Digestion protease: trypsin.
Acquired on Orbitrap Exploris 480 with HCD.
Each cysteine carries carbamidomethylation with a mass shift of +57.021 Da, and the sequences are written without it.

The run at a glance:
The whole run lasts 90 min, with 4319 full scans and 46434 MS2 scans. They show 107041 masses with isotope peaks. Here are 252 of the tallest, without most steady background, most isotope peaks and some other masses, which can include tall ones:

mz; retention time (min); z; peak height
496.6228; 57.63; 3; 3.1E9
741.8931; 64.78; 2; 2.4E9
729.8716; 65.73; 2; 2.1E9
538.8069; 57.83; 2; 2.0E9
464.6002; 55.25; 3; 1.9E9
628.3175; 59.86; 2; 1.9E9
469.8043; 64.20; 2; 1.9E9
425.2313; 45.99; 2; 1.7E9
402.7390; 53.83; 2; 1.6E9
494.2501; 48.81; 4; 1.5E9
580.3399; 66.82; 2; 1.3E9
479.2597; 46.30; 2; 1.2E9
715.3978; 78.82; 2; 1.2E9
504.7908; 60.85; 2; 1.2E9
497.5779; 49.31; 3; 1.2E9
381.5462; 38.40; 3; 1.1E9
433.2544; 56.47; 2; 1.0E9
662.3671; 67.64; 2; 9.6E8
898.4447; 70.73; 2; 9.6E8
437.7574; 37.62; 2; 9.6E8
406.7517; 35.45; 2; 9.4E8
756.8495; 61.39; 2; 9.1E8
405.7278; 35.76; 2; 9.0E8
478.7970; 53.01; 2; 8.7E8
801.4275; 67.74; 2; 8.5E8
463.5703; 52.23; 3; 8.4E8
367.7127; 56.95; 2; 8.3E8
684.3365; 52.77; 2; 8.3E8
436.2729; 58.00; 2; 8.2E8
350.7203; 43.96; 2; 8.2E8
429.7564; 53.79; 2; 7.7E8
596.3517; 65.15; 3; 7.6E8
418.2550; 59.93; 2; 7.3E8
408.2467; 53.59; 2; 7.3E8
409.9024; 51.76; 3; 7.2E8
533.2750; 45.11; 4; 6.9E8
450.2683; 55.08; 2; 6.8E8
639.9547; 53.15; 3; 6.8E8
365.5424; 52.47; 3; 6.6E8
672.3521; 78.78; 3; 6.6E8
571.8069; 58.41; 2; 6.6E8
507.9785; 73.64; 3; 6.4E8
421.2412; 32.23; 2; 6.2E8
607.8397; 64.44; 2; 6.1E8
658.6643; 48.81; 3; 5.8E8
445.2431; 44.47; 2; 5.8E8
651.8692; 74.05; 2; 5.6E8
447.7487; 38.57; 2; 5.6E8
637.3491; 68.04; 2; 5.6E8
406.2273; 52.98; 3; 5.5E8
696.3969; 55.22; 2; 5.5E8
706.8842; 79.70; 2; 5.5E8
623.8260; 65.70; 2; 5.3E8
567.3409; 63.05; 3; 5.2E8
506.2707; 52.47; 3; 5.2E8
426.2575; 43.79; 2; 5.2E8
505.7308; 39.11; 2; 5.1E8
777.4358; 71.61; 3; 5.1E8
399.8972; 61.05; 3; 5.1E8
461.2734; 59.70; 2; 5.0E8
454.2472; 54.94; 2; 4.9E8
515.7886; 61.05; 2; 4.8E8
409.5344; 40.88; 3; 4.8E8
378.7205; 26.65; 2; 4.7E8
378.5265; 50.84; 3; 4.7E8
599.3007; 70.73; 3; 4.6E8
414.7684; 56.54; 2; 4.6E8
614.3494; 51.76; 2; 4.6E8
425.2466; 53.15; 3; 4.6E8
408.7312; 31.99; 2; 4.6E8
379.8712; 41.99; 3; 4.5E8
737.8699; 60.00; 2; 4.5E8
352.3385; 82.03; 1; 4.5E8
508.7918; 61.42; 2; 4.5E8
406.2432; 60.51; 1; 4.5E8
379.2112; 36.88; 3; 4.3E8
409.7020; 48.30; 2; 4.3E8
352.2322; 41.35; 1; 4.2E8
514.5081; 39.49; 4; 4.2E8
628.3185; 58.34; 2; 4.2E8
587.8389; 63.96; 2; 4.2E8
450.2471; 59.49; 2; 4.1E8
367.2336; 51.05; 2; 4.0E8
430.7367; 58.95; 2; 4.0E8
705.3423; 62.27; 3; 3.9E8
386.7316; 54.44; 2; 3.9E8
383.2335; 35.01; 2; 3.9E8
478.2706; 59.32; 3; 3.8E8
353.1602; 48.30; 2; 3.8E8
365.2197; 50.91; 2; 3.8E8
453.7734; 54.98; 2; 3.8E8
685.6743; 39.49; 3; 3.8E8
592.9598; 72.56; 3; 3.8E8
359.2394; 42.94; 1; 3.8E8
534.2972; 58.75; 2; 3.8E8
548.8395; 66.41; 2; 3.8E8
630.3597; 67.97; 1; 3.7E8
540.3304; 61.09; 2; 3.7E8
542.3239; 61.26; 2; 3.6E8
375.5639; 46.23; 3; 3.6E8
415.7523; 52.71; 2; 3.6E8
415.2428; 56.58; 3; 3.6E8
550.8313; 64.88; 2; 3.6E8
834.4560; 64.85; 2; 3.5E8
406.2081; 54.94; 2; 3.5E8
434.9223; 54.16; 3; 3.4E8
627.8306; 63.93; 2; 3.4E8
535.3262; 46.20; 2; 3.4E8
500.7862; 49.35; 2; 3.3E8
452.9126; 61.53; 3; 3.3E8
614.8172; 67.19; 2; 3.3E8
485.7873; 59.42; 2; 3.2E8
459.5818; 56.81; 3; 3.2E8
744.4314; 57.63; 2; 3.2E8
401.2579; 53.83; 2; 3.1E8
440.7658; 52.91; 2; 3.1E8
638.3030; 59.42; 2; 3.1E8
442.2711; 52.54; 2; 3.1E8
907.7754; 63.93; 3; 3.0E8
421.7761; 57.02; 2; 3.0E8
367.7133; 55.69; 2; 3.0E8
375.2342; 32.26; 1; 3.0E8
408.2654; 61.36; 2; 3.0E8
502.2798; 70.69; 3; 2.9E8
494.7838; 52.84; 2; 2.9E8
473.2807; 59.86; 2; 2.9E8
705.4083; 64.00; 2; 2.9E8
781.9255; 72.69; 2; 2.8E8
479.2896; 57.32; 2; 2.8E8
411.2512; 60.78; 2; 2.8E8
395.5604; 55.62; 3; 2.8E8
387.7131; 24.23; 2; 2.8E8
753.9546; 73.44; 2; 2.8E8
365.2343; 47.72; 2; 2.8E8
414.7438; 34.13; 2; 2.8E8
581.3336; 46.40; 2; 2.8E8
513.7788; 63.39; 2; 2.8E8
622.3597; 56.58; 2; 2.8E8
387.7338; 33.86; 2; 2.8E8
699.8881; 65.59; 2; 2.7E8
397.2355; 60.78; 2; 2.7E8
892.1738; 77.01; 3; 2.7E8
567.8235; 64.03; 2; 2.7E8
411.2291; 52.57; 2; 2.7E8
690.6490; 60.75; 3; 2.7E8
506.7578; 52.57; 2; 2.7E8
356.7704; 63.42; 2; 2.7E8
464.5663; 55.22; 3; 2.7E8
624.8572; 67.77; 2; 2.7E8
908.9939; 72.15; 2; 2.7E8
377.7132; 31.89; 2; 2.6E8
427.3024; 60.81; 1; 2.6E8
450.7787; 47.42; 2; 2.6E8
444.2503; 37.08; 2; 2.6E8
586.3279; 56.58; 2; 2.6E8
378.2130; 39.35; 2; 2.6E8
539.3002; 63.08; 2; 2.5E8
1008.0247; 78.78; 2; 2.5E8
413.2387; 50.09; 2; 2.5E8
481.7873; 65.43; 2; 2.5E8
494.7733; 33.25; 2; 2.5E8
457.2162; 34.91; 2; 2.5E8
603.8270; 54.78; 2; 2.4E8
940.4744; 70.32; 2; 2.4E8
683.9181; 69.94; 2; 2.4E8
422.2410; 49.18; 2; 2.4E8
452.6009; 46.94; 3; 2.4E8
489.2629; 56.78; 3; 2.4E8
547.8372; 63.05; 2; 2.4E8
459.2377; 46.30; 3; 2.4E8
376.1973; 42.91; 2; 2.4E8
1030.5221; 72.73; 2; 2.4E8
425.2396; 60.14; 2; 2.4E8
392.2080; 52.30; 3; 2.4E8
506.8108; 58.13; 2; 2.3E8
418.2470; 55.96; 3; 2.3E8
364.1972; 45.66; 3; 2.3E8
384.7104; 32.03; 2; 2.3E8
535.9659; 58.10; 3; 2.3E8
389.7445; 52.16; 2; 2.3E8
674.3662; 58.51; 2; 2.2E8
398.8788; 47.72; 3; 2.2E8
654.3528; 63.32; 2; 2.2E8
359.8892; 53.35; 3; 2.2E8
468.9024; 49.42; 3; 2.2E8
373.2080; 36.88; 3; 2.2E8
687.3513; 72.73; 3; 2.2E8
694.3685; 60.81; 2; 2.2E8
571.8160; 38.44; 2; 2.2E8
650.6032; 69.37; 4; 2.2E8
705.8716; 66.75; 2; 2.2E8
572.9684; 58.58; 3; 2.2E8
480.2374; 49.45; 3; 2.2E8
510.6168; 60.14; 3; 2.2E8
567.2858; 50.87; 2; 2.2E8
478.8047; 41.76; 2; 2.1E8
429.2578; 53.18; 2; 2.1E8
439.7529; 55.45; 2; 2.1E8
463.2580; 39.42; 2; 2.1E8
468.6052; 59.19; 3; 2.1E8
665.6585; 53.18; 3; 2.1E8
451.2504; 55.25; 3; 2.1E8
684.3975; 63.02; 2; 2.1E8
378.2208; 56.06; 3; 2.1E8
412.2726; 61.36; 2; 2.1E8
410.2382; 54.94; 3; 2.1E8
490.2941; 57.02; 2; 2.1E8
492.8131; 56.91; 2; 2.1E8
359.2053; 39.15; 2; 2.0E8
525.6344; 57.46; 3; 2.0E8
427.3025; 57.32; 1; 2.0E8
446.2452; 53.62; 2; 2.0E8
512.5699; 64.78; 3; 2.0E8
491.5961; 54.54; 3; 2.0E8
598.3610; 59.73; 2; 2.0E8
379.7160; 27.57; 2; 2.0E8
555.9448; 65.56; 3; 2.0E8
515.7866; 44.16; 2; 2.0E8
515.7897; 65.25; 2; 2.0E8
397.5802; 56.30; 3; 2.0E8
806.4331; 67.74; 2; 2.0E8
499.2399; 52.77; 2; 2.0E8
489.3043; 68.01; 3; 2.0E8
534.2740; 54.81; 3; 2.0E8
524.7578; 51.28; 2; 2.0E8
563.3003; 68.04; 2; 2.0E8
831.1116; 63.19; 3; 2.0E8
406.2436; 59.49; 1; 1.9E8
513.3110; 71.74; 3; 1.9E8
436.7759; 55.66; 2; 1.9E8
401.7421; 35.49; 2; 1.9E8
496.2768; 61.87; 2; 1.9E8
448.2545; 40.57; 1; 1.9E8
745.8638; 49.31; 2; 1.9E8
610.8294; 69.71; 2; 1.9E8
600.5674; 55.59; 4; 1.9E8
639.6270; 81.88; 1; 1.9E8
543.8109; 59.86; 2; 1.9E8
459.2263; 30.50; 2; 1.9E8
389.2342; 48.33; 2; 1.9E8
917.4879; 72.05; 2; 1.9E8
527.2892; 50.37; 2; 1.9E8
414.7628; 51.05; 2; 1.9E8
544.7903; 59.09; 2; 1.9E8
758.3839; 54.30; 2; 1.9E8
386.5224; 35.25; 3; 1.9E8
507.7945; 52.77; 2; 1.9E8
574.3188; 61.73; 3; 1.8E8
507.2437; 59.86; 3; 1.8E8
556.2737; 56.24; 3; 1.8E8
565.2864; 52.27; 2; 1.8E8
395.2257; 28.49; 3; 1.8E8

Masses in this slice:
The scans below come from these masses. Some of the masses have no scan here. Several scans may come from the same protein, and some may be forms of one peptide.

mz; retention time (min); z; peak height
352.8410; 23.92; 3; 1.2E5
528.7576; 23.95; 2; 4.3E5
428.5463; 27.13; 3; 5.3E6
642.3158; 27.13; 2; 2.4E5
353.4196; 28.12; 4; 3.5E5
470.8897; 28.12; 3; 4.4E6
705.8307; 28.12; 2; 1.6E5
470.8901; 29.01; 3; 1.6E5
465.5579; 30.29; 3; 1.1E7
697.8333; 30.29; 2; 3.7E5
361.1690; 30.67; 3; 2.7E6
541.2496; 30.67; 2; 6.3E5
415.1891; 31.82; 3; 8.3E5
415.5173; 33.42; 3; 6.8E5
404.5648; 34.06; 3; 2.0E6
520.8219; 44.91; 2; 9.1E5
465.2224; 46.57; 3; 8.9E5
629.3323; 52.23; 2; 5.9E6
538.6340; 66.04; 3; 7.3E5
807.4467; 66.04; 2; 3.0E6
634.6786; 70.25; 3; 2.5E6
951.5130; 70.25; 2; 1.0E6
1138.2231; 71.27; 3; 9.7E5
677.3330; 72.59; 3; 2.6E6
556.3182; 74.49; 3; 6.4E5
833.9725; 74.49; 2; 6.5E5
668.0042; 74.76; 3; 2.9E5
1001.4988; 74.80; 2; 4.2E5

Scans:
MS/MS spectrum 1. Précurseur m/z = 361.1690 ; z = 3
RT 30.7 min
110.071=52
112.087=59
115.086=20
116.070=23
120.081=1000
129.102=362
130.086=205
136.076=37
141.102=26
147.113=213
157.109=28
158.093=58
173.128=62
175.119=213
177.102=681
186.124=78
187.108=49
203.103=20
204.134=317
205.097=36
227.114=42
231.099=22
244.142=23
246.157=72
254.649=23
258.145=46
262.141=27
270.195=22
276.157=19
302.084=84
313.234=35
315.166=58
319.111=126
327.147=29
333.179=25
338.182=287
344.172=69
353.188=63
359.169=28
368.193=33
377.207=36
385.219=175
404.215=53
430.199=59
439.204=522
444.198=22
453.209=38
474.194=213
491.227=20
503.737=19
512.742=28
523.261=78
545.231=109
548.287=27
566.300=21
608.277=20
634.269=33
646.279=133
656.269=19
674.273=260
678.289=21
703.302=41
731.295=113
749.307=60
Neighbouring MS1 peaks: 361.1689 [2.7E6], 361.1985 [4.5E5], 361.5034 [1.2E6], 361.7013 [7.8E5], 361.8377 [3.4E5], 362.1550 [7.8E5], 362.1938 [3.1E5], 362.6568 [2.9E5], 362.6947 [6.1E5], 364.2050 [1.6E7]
Match: GFSRDDAEGK [very strong]
From: Pyruvate, phosphate dikinase (GQ588_03370, A0A857DGC1)
Explained peaks:
y1 147.113
y2 204.134
y3 333.179
y4 404.215
y6 634.269
y8++ 439.204
y9++ 512.742
b2 205.097
b6 678.289
y1-H2O 129.102
y1-NH3 130.086
y2-H2O 186.124
y2-NH3 187.108
y3-H2O 315.166
y8-H2O++ 430.199
y9-H2O++ 503.737
a2 177.102
int(SR) 244.142
int(SRD) 359.169
int(SRDD) 474.194
R-NH3 immonium 112.087
F immonium 120.081

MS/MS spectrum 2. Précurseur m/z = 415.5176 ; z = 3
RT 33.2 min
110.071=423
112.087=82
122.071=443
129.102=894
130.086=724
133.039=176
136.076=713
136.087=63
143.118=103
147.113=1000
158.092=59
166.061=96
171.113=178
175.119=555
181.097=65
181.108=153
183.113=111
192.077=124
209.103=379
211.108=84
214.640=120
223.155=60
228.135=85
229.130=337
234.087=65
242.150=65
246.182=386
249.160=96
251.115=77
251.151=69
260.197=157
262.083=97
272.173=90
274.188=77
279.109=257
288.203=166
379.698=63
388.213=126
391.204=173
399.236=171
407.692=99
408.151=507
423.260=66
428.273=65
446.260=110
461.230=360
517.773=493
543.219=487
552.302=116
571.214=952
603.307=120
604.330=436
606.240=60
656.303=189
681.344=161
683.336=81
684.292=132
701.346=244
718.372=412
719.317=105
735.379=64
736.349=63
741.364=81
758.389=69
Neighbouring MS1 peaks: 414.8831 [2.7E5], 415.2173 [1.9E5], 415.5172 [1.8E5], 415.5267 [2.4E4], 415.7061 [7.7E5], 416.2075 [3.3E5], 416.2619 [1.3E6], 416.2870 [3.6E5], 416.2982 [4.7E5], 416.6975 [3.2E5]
Match: YCDAN(+0.98)GRPYK [very weak]
Explained peaks:
y1 147.113
y6 735.379
y8++ 461.230
y1-H2O 129.102
y1-NH3 130.086
R-NH3 immonium 112.087
Y immonium 136.076

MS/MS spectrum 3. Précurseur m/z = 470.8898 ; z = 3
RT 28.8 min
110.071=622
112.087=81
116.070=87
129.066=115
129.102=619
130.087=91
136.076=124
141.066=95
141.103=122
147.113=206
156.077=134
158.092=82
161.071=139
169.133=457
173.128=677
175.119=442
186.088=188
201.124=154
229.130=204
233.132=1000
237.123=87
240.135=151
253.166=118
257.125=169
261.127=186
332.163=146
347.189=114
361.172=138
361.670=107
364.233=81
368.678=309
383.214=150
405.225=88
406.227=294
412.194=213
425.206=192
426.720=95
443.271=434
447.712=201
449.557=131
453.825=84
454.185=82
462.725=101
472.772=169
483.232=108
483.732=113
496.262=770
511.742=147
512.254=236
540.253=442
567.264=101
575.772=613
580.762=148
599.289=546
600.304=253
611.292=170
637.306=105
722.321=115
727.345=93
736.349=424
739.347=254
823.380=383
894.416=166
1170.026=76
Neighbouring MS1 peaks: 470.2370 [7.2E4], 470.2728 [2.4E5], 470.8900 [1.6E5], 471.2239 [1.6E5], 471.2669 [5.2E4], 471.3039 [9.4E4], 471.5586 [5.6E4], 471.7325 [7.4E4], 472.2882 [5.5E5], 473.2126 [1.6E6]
Match: M(+15.99)IAGGAASHSEHAR [very strong]
Explained peaks:
y1 175.119
y3 383.214
y4 512.254
y5 599.289
y6 736.349
y6++ 368.678
y7 823.380
y7++ 412.194
y8 894.416
y8++ 447.712
y9++ 483.232
y10++ 511.742
y11++ 540.253
y12++ 575.772
b2 261.127
b3 332.163
y1-NH3 158.092
y2-NH3 229.130
y12-NH3++ 567.264
a2 233.132
prec-CH4SO+++ 449.557
int(AG) 129.066
int(AGG) 186.088
int(AGGA) 257.125
H immonium 110.071
R-NH3 immonium 112.087
y9++ isotope 483.732

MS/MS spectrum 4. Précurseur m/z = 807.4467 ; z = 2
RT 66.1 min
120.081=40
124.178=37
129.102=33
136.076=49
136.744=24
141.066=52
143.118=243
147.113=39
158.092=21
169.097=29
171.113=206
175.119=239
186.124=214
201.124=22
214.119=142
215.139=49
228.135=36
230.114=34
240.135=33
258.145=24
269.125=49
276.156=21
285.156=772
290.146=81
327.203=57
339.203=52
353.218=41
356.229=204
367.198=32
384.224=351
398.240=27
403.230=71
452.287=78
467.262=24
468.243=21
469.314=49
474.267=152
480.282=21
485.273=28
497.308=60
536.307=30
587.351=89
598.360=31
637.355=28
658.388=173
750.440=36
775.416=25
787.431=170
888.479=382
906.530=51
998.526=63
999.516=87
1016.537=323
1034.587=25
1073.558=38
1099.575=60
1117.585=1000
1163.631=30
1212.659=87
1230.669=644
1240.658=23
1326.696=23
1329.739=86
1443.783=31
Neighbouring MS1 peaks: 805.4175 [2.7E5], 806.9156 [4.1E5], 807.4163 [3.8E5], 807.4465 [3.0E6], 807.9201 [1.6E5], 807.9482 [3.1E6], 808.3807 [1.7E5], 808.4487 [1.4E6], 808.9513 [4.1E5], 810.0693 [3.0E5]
Match: GINVLTQTEALAIDR [very strong]
Explained peaks:
y1 175.119
y2 290.146
y3 403.230
y4 474.267
y5 587.351
y6 658.388
y7 787.431
y8 888.479
y9 1016.537
y10 1117.585
y11 1230.669
y12 1329.739
y13 1443.783
b2 171.113
b3 285.156
b4 384.224
b5 497.308
b6 598.360
y1-NH3 158.092
y9-H2O 998.526
y9-NH3 999.516
y10-H2O 1099.575
y11-H2O 1212.659
b4-NH3 367.198
b5-NH3 480.282
a2 143.118
a4 356.229
a5 469.314
int(NV-CO) 186.124
int(NV) 214.119
int(LT) 215.139
int(IN) 228.135
int(TQ) 230.114
int(INV) 327.203
Probably co-isolated: GTQYEQGVLTFIEK/2 at m/z 806.91, with y1 147.113, y2 276.156, y4 536.307, y5 637.355, y6 750.440, y8 906.530, y9 1034.587, y10 1163.631, y11 1326.696

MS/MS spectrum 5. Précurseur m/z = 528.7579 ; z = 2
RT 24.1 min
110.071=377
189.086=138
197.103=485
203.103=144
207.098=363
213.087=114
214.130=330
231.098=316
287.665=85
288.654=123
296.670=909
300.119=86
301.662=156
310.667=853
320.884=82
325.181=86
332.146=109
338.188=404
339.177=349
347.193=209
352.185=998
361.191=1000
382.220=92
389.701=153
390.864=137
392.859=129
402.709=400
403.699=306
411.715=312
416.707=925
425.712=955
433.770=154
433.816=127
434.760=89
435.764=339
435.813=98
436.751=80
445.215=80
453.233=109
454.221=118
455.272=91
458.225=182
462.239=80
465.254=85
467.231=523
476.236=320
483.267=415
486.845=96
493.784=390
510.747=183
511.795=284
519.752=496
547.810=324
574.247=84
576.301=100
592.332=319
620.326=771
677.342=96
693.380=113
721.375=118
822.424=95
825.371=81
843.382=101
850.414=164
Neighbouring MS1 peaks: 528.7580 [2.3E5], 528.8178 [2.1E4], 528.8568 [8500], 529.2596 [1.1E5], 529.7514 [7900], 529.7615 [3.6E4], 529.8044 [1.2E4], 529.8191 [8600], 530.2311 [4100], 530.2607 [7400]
Match: GRPATHTETS [very strong]
Explained peaks:
y2 207.098
y5 574.247
y8 843.382
b2 214.130
b4 382.220
b5 483.267
b6 620.326
b6++ 310.667
b7 721.375
b7++ 361.191
b8 850.414
b8++ 425.712
b9++ 476.236
y2-H2O 189.086
y8-H2O 825.371
b2-NH3 197.103
b5-H2O 465.254
b6-H2O++ 301.662
b7-H2O++ 352.185
b8-H2O++ 416.707
b9-H2O++ 467.231
a5 455.272
a6 592.332
a7 693.380
a8 822.424
prec-H2O++ 519.752
int(TE-CO) 203.103
int(TE-H2O) 213.087
int(TE) 231.098
int(TET) 332.146
H immonium 110.071

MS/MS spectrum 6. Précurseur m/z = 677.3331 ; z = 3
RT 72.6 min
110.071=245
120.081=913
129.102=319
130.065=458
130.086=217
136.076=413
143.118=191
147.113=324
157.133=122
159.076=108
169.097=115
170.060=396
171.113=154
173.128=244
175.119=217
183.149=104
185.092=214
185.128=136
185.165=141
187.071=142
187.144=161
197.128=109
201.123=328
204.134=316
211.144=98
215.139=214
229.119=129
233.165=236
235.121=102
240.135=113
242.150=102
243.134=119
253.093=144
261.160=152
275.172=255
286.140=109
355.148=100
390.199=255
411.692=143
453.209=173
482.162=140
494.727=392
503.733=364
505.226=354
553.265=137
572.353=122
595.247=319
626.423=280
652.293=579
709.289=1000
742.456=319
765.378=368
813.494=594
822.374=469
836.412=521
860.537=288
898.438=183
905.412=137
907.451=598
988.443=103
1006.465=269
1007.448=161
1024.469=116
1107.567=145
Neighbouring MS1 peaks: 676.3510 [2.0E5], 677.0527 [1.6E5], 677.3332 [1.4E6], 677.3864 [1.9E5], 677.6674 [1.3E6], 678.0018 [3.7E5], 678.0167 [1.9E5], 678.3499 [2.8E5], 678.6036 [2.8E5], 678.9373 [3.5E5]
Match: DHDNLNITTVAALFDDAGK [very strong]
Explained peaks:
y1 147.113
y2 204.134
y3 275.172
y4 390.199
y5 505.226
y6 652.293
y7 765.378
y8 836.412
y9 907.451
y11 1107.567
b2 253.093
b4 482.162
b5 595.247
b6 709.289
b6++ 355.148
b7 822.374
b7++ 411.692
b9 1024.469
y1-H2O 129.102
y1-NH3 130.086
b8-H2O 905.412
b8-H2O++ 453.209
b9-H2O 1006.465
b9-NH3 1007.448
b9-H2O++ 503.733
b10-H2O++ 553.265
int(VA-CO) 143.118
int(AL-CO) 157.133
int(DA-CO) 159.076
int(VA) 171.113
int(TV-CO) 173.128
int(AL) 185.128
int(DA) 187.071
int(IT-CO) 187.144
int(IT-H2O) 197.128
int(TV) 201.123
int(IT) 215.139
int(LF-CO) 233.165
int(VAA) 242.150
int(LF) 261.160
H immonium 110.071
F immonium 120.081

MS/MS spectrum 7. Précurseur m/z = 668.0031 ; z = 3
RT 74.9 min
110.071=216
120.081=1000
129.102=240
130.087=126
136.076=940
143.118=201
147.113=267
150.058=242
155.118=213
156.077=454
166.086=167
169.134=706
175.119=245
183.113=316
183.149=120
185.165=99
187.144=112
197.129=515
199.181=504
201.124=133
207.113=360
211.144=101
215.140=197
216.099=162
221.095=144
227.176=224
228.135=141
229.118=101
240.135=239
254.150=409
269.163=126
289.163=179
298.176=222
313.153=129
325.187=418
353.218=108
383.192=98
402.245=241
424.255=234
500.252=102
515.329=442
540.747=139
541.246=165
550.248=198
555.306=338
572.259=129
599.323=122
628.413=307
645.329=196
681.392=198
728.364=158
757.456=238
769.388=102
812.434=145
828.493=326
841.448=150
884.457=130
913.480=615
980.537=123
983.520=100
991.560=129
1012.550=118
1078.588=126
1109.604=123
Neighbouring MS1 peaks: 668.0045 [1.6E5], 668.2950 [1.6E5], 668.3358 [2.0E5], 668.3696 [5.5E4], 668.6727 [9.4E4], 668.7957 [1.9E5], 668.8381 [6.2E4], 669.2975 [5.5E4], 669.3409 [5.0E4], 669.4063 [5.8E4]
Match: AYDGTITAMSYAEILLNR [very strong]
Explained peaks:
y1 175.119
y2 289.163
y3 402.245
y4 515.329
y5 628.413
y6 757.456
y7 828.493
y8 991.560
y9 1078.588
y16++ 884.457
a2 207.113
Y immonium 136.076

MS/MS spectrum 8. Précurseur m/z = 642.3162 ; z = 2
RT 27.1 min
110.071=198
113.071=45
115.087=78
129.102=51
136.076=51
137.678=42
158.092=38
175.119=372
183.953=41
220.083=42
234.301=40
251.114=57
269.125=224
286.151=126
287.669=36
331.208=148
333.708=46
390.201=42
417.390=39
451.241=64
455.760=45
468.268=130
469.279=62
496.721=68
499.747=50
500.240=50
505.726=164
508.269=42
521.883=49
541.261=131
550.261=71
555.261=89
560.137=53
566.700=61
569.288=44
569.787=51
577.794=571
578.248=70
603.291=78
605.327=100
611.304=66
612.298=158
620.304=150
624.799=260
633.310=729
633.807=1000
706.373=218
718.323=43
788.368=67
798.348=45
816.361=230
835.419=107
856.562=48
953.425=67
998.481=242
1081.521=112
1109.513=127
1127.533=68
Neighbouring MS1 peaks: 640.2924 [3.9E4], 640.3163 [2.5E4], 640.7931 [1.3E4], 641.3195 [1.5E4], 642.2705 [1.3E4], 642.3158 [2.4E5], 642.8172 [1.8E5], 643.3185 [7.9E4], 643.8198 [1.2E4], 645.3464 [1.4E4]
Match: ERYETHHGVR [very strong]
Explained peaks:
y1 175.119
y3 331.208
y4 468.268
y5 605.327
y6 706.373
y7 835.419
y8 998.481
y8++ 499.747
y9++ 577.794
b2 286.151
b6 816.361
b7 953.425
b8++ 505.726
b9 1109.513
b9++ 555.261
y1-NH3 158.092
y4-NH3 451.241
y9-NH3++ 569.288
b2-NH3 269.125
b6-H2O 798.348
b8-H2O++ 496.721
a6 788.368
a9 1081.521
prec-H2O++ 633.310
prec-NH3++ 633.807
int(RYET) 550.261
H immonium 110.071
Y immonium 136.076
y9-NH3++ isotope 569.787

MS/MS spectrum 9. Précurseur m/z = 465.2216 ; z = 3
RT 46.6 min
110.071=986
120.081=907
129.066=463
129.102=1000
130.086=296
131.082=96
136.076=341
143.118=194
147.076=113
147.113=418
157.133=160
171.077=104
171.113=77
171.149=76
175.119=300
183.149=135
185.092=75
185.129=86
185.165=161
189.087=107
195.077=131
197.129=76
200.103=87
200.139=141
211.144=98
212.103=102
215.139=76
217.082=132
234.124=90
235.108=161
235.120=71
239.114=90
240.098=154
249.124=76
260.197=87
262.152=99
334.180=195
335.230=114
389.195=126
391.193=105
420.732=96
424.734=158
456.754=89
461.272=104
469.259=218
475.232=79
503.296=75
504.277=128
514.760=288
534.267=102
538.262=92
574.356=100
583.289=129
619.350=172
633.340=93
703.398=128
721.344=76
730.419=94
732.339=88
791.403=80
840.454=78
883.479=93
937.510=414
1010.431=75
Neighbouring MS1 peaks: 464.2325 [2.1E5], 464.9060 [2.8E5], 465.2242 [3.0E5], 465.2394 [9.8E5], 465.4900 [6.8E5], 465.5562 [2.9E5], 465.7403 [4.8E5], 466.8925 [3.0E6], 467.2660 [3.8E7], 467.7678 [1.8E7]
Match: AQAIDYGHSFER [strong]
Explained peaks:
y1 175.119
y4 538.262
y6 732.339
y8 1010.431
b2 200.103
H immonium 110.071
F immonium 120.081
Y immonium 136.076
Probably co-isolated: EQTDFTAKPHELSNIK/4 at m/z 465.24, with y1 147.113, y2 260.197, y4 461.272, y5 574.356, y6 703.398, y7 840.454, y8 937.510

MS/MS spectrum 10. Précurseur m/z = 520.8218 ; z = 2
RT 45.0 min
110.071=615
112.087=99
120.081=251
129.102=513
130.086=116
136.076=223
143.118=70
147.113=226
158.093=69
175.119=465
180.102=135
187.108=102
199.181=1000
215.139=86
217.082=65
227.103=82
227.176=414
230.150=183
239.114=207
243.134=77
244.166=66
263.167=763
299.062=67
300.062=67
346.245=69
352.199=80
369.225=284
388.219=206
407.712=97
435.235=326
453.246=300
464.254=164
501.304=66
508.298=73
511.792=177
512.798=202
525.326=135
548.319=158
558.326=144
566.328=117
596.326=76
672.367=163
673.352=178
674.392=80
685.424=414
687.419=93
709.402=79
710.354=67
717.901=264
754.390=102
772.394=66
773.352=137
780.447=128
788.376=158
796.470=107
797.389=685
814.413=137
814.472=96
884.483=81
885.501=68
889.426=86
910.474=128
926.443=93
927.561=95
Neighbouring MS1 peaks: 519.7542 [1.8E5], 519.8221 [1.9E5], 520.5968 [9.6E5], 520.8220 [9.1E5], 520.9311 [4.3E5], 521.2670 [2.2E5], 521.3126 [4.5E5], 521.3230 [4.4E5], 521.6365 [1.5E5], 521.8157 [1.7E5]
Match: ILEPEIAKK [moderate]
Explained peaks:
y1 147.113
y3 346.245
y6 685.424
y7 814.472
y8 927.561
b2 227.176
y1-H2O 129.102
y1-NH3 130.086
a2 199.181

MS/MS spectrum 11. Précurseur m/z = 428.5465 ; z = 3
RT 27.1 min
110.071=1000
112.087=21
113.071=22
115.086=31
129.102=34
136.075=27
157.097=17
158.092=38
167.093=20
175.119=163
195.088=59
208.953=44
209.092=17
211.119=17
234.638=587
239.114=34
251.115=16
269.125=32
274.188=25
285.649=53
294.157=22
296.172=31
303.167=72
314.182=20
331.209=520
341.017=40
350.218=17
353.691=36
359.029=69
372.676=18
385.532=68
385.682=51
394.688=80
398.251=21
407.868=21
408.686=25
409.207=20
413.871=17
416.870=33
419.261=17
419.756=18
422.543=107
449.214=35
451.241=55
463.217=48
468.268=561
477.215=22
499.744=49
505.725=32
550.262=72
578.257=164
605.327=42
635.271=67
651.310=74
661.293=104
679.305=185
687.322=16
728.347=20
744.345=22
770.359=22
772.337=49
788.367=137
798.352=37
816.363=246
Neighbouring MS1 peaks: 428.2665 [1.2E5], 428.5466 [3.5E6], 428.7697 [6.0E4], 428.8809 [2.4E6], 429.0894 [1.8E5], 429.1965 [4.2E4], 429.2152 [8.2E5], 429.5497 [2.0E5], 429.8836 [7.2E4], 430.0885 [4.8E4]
Same neutral mass as scan 8, in a different charge state and at about the same time. Recurring here: that scan's b6, b8++, y1, y3, y4, y5 and y8++.
Match: ERYETHHGVR [very strong]
Explained peaks:
y1 175.119
y2 274.188
y3 331.209
y4 468.268
y4++ 234.638
y5 605.327
y5++ 303.167
y6++ 353.691
y8++ 499.744
y9+++ 385.532
b3 449.214
b4 578.257
b5 679.305
b6 816.363
b6++ 408.686
b7++ 477.215
b8++ 505.725
y1-NH3 158.092
y3-NH3 314.182
y4-NH3 451.241
y7-H2O++ 409.207
b2-NH3 269.125
b5-H2O 661.293
b6-H2O 798.352
a4 550.262
a5 651.310
a6 788.367
prec-H2O+++ 422.543
int(GV-CO) 129.102
int(GV) 157.097
int(HG-CO) 167.093
int(HG) 195.088
int(TH-CO) 211.119
int(TH) 239.114
int(HGV) 294.157
H immonium 110.071
R-NH3 immonium 112.087
Y immonium 136.075

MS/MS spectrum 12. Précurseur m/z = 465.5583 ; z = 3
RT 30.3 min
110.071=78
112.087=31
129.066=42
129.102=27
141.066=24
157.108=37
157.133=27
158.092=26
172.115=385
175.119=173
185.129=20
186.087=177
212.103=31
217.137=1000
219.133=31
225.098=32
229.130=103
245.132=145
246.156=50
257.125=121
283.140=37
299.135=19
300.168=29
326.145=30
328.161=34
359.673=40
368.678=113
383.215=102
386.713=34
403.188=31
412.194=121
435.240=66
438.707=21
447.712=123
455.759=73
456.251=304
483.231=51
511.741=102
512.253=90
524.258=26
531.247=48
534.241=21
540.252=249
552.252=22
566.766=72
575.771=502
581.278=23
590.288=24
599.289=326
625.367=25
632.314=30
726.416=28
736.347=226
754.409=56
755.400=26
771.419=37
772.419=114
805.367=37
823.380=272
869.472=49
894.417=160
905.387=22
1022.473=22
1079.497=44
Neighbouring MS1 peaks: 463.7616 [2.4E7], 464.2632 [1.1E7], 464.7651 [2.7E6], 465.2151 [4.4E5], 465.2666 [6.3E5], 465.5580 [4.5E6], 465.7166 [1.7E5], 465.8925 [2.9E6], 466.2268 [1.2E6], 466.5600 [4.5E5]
Relative to scan 3, the neutral mass is about 15.99 Da lighter. Shared peaks include that scan's y7, y7++, y8, y8++, y9++, y10++, y11++ and y12++. Shifted by that mass: scan 3's b2 to 245.132.
Match: MIAGGAASHSEHAR [very strong]
Explained peaks:
y1 175.119
y2 246.156
y3 383.215
y4 512.253
y5 599.289
y6 736.347
y6++ 368.678
y7 823.380
y7++ 412.194
y8 894.417
y8++ 447.712
y9++ 483.231
y10 1022.473
y10++ 511.741
y11 1079.497
y11++ 540.252
y12++ 575.771
y13++ 632.314
b2 245.132
y1-H2O 157.108
y1-NH3 158.092
y2-NH3 229.130
y5-H2O 581.278
y6-H2O++ 359.673
y7-H2O 805.367
y7-H2O++ 403.188
y8-H2O++ 438.707
y11-H2O++ 531.247
y12-H2O++ 566.766
a2 217.137
int(AG) 129.066
int(IA-CO) 157.133
int(IA) 185.129
int(AGG) 186.087
int(SH) 225.098
int(AGGA) 257.125
H immonium 110.071
R-NH3 immonium 112.087

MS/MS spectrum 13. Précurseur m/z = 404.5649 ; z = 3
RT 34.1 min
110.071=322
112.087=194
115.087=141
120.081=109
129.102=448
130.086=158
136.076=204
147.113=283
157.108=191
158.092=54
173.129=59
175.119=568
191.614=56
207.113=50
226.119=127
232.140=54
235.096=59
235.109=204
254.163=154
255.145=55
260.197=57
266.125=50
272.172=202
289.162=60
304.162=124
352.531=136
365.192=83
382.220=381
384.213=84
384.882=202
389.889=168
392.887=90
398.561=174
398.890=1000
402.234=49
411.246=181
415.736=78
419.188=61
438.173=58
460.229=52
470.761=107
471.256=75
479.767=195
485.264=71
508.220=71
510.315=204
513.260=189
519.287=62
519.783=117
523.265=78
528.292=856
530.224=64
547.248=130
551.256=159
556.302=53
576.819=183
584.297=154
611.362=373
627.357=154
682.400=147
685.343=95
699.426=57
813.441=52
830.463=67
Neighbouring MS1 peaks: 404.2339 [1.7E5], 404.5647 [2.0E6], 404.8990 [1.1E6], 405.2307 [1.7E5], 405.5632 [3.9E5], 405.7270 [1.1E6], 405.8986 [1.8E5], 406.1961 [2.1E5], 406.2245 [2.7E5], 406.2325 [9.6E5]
Match: RPQMATVRPR [very strong]
Explained peaks:
y1 175.119
y2 272.172
y6 699.426
y7 830.463
y7++ 415.736
y8++ 479.767
y9++ 528.292
y9+++ 352.531
b2 254.163
b3 382.220
b3++ 191.614
b4 513.260
b5 584.297
b6 685.343
b8++ 470.761
b9++ 519.287
y1-H2O 157.108
y1-NH3 158.092
y2-NH3 255.145
y3-NH3 411.246
y4-NH3 510.315
y5-NH3 611.362
y6-NH3 682.400
y7-NH3 813.441
y8-NH3++ 471.256
y9-NH3++ 519.783
b3-NH3 365.192
a4 485.264
a5 556.302
prec-H2O+++ 398.561
prec-NH3+++ 398.890
int(PQ) 226.119
R-NH3 immonium 112.087

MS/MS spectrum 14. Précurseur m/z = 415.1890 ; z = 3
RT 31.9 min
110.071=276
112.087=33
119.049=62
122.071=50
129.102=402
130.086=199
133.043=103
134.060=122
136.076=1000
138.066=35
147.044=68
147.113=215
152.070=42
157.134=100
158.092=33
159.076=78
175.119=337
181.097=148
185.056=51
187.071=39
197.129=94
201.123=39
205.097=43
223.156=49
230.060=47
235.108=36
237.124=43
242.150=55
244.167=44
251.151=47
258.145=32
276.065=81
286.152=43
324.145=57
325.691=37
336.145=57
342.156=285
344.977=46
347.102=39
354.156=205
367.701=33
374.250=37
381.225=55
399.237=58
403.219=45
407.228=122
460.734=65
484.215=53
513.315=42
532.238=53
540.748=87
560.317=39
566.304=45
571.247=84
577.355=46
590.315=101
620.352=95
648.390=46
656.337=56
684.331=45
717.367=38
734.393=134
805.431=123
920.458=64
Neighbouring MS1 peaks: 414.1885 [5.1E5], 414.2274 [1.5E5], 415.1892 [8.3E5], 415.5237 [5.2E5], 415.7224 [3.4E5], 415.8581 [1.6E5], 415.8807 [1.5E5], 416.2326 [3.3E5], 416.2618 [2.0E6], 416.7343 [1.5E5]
Match: YCDANGRPYK [very strong]
Explained peaks:
y1 147.113
y3 407.228
y5 620.352
y6 734.393
y6++ 367.701
y7 805.431
y7++ 403.219
y8 920.458
y8++ 460.734
y9++ 540.748
y1-H2O 129.102
y1-NH3 130.086
y6-NH3 717.367
y9-NH3++ 532.238
int(CDA) 347.102
R-NH3 immonium 112.087
C(cam) immonium 133.043
Y immonium 136.076

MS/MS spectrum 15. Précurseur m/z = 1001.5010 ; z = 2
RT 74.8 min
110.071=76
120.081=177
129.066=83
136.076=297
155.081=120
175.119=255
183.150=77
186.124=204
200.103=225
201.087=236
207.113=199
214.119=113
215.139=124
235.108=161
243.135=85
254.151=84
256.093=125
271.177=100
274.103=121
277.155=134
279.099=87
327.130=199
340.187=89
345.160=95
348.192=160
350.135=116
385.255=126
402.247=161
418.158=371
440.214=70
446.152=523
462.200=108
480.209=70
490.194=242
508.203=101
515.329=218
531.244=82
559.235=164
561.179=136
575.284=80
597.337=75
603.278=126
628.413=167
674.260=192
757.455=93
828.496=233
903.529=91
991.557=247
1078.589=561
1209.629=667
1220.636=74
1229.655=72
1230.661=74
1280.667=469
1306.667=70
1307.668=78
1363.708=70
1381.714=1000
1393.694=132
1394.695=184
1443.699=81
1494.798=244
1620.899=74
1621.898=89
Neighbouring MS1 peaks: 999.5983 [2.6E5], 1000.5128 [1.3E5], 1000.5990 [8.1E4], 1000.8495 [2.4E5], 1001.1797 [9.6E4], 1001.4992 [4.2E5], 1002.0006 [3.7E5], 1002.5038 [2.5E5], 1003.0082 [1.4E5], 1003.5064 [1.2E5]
Same neutral mass as scan 7, in a different charge state and at about the same time. Recurring here: that scan's y1, y3, y4, y5, y6, y7, y8 and y9.
Match: AYDGTITAMSYAEILLNR [very strong]
Explained peaks:
y1 175.119
y3 402.247
y4 515.329
y5 628.413
y6 757.455
y7 828.496
y8 991.557
y9 1078.589
y10 1209.629
y11 1280.667
y12 1381.714
y13 1494.798
b2 235.108
b3 350.135
b5 508.203
y12-H2O 1363.708
b5-H2O 490.194
b6-H2O 603.278
a2 207.113
a5 480.209
int(AE) 201.087
int(TI) 215.139
int(EI) 243.135
int(DGT-H2O) 256.093
int(DGT) 274.103
int(YD) 279.099
Y immonium 136.076
Probably co-isolated: YLAFLSSGGSDYPIELLR/2 at m/z 1001.02, with b2 277.155, b3 348.192, y7 903.529, y12 1306.667, y13 1393.694

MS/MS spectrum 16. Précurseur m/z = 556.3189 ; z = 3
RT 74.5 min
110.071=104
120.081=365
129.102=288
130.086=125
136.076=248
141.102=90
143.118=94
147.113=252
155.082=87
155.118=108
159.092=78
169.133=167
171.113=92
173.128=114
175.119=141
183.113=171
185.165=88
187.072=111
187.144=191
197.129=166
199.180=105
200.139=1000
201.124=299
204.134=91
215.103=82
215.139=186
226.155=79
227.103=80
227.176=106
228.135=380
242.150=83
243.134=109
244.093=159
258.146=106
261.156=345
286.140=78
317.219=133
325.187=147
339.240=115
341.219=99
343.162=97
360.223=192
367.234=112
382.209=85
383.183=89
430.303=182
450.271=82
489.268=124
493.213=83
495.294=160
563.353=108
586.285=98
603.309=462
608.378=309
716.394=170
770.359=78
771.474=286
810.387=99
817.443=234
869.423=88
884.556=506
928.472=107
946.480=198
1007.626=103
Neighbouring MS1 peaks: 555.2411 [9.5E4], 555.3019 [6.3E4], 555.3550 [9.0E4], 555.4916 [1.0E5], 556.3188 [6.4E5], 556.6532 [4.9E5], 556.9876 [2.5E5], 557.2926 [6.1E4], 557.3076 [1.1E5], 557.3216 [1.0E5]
Match: LGPVQLLETLNEVGGK [very strong]
Explained peaks:
y1 147.113
y2 204.134
y3 261.156
y4 360.223
y5 489.268
y6 603.309
y7 716.394
y8 817.443
y9 946.480
b2 171.113
b4 367.234
b5 495.294
b6 608.378
y1-H2O 129.102
y1-NH3 130.086
y6-NH3 586.285
y9-H2O 928.472
a2 143.118
a4 339.240
int(EVG) 286.140
int(PVQ) 325.187
int(VQL) 341.219
int(NEV) 343.162
int(GPVQ) 382.209

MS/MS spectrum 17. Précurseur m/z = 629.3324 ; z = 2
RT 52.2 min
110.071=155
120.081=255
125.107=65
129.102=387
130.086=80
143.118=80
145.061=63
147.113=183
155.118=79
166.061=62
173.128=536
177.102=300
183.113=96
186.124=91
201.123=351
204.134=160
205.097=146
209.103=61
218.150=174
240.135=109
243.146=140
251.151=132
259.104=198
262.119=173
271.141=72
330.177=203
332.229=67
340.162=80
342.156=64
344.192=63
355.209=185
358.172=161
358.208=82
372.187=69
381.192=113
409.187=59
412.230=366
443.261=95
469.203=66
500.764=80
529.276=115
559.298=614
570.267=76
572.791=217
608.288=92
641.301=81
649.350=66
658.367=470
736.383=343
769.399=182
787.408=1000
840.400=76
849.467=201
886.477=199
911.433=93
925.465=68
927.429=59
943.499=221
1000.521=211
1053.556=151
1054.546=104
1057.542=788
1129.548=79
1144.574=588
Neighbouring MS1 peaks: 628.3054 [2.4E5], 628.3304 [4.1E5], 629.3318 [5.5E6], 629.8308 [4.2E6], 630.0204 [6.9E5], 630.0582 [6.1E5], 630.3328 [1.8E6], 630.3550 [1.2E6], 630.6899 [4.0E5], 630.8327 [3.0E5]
Match: LSGGGVEVFGHAK [very strong]
Explained peaks:
y1 147.113
y2 218.150
y3 355.209
y4 412.230
y5 559.298
y6 658.367
y7 787.408
y8 886.477
y9 943.499
y10 1000.521
y10++ 500.764
y11 1057.542
y11++ 529.276
y12 1144.574
y12++ 572.791
b2 201.123
b5 372.187
y1-H2O 129.102
y1-NH3 130.086
y7-H2O 769.399
b2-H2O 183.113
b3-H2O 240.135
a2 173.128
a5 344.192
int(SG) 145.061
int(FG-CO) 177.102
int(FG) 205.097
int(HA) 209.103
int(SGGG) 259.104
int(GGGV) 271.141
int(FGH) 342.156
H immonium 110.071
F immonium 120.081

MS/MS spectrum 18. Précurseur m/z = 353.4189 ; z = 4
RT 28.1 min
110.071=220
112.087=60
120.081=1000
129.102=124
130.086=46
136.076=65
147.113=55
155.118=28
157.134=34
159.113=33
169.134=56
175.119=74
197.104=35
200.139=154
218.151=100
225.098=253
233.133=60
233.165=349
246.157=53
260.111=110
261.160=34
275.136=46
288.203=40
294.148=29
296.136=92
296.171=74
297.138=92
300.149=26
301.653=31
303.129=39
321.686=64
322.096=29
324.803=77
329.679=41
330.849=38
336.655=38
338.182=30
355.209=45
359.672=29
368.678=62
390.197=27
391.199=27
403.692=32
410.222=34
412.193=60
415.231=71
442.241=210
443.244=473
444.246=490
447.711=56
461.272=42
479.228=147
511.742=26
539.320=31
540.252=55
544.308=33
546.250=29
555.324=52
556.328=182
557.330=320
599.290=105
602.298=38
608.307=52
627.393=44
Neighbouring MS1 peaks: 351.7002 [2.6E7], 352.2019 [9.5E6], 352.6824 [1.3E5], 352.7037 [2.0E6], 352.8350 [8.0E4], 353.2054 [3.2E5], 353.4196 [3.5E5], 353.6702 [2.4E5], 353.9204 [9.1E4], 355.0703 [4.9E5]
The same neutral mass as scan 3, at another charge. Shared peaks include scan 3's y1, y5, y6++, y7++, y8++, y10++ and y11++.
Match: M(+15.99)IAGGAASHSEHAR [strong]
Explained peaks:
y1 175.119
y2 246.157
y5 599.290
y5++ 300.149
y6++ 368.678
y7++ 412.193
y8++ 447.711
y10++ 511.742
y11++ 540.252
y6-H2O++ 359.672
a2 233.133
H immonium 110.071
R-NH3 immonium 112.087

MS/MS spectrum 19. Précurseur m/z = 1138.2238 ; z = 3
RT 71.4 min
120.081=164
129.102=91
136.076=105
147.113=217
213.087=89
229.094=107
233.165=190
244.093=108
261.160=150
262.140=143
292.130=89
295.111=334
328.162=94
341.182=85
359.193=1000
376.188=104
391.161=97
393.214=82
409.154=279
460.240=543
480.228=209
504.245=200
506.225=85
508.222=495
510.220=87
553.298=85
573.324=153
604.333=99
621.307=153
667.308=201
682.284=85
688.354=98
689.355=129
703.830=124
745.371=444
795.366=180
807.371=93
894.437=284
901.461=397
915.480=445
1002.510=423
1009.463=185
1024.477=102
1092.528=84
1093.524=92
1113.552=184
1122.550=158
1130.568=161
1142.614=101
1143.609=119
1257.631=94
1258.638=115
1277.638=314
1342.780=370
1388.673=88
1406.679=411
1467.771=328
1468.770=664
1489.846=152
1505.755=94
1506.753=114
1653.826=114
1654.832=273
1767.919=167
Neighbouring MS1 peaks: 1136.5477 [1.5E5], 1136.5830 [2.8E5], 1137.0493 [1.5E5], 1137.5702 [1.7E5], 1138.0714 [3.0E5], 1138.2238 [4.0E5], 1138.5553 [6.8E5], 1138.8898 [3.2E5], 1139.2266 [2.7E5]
Match: IFDQYQVDITNSALANNVEFQTGVGDITPDK [very strong]
Explained peaks:
y1 147.113
y2 262.140
y3 359.193
y4 460.240
y5 573.324
y6 688.354
y7 745.371
y9 901.461
y10 1002.510
y11 1130.568
y12 1277.638
y13 1406.679
y14 1505.755
b2 261.160
b3 376.188
b4 504.245
b5 667.308
b6 795.366
b7 894.437
b8 1009.463
b9 1122.550
y1-H2O 129.102
y3-H2O 341.182
y11-NH3 1113.552
y13-H2O 1388.673
a2 233.165
int(PD) 213.087
int(NN) 229.094
int(DQ) 244.093
int(QY) 292.130
int(NNV) 328.162
int(FDQ) 391.161
int(YQVD) 506.225
F immonium 120.081
Y immonium 136.076
y14 isotope 1506.753
Probably co-isolated: M(+15.99)FNVLGEPIDNLPDVNTELK/2 at m/z 1137.57, with b2 295.111, b3 409.154, b4 508.222, y5 604.333, b5 621.307, b7 807.371, y8 915.480, y11 1257.631, y13 1467.771, y15 1653.826

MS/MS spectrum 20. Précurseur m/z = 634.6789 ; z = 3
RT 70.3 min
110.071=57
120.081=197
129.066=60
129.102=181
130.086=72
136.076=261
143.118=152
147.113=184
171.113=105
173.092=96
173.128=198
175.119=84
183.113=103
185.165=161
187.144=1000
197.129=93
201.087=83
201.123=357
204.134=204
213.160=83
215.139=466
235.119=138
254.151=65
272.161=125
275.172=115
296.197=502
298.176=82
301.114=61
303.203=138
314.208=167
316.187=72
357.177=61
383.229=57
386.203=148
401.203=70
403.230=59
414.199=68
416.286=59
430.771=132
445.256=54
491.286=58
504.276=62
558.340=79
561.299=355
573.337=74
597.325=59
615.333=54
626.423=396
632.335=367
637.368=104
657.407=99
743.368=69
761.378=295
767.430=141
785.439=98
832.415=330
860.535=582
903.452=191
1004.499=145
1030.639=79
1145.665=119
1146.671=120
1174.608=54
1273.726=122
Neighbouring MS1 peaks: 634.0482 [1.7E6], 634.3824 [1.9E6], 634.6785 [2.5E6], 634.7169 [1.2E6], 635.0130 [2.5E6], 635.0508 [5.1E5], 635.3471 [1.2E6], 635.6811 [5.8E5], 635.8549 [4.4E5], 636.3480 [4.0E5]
Match: TLTLADLGLTAAEAGTQGAK [very strong]
Explained peaks:
y1 147.113
y3 275.172
y4 403.230
y5 504.276
y6 561.299
y7 632.335
y8 761.378
y9 832.415
y10 903.452
y11 1004.499
y13 1174.608
b2 215.139
b3 316.187
b6 615.333
b8 785.439
y1-H2O 129.102
y1-NH3 130.086
y2-NH3 201.123
y4-NH3 386.203
y8-H2O 743.368
b2-H2O 197.129
b3-H2O 298.176
b6-H2O 597.325
b8-H2O 767.430
a2 187.144
int(AG) 129.066
int(LG-CO) 143.118
int(LG) 171.113
int(TA) 173.092
int(AE) 201.087
int(GLT-H2O) 254.151
int(GLT) 272.161
int(ADLG) 357.177
int(TLAD) 401.203

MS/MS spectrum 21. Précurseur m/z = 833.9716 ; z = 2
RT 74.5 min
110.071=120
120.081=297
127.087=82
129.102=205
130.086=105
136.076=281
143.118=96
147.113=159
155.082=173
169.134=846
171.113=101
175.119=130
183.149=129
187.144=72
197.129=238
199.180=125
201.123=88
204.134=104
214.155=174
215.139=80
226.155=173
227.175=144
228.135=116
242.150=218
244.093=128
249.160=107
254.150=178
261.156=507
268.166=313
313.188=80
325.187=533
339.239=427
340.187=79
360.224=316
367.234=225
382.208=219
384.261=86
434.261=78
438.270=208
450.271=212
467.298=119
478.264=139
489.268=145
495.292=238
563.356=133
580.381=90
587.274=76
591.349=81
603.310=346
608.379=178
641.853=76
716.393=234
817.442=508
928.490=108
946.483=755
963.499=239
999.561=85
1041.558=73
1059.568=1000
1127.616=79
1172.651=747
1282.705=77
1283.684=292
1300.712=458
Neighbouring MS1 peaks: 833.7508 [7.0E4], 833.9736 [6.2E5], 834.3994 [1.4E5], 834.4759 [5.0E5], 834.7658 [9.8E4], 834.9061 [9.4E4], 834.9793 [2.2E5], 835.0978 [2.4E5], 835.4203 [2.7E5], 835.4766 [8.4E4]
Same neutral mass as scan 16, in a different charge state and at about the same time. Recurring here: that scan's y2, y3, y4, y5, y6, y7, y8 and y9.
Match: LGPVQLLETLNEVGGK [very strong]
Explained peaks:
y1 147.113
y2 204.134
y3 261.156
y4 360.224
y5 489.268
y6 603.310
y7 716.393
y8 817.442
y9 946.483
y10 1059.568
y11 1172.651
y12 1300.712
b2 171.113
b3 268.166
b4 367.234
b5 495.292
b6 608.379
y1-H2O 129.102
y1-NH3 130.086
y10-H2O 1041.558
y12-H2O 1282.705
y12-NH3 1283.684
y12-H2O++ 641.853
b5-NH3 478.264
b6-NH3 591.349
a2 143.118
a4 339.239
a5 467.298
a6 580.381
int(GP-CO) 127.087
int(GP) 155.082
int(PV-CO) 169.134
int(TL-CO) 187.144
int(PV) 197.129
int(LL-CO) 199.180
int(QL-CO) 214.155
int(TL) 215.139
int(LL) 227.175
int(VQ) 228.135
int(QL) 242.150
int(NE) 244.093
int(GPV) 254.150
int(PVQ) 325.187
int(GPVQ) 382.208
int(PVQL) 438.270

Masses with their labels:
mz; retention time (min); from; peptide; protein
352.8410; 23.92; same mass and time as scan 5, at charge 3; GRPATHTETS; -
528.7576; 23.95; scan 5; GRPATHTETS; -
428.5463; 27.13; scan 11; ERYETHHGVR; -
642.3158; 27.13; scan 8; ERYETHHGVR; -
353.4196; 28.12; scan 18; M(+15.99)IAGGAASHSEHAR; -
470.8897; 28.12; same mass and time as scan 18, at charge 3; M(+15.99)IAGGAASHSEHAR; -
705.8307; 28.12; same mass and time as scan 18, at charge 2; M(+15.99)IAGGAASHSEHAR; -
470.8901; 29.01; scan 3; M(+15.99)IAGGAASHSEHAR; -
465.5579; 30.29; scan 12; MIAGGAASHSEHAR; -
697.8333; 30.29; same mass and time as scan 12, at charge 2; MIAGGAASHSEHAR; -
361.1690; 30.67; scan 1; GFSRDDAEGK; Pyruvate, phosphate dikinase (A0A857DGC1)
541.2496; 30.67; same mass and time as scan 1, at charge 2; GFSRDDAEGK; Pyruvate, phosphate dikinase (A0A857DGC1)
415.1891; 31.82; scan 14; YCDANGRPYK; -
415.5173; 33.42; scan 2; YCDAN(+0.98)GRPYK (only a guess); -
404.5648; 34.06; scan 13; RPQMATVRPR; -
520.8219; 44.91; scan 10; ILEPEIAKK (uncertain); -
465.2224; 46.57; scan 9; AQAIDYGHSFER; -
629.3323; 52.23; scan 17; LSGGGVEVFGHAK; -
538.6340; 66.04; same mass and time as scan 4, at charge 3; GINVLTQTEALAIDR; -
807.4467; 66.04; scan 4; GINVLTQTEALAIDR; -
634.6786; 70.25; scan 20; TLTLADLGLTAAEAGTQGAK; -
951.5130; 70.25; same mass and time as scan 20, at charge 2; TLTLADLGLTAAEAGTQGAK; -
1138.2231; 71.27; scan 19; IFDQYQVDITNSALANNVEFQTGVGDITPDK; -
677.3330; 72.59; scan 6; DHDNLNITTVAALFDDAGK; -
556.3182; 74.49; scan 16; LGPVQLLETLNEVGGK; -
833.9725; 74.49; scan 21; LGPVQLLETLNEVGGK; -
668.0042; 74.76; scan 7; AYDGTITAMSYAEILLNR; -
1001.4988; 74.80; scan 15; AYDGTITAMSYAEILLNR; -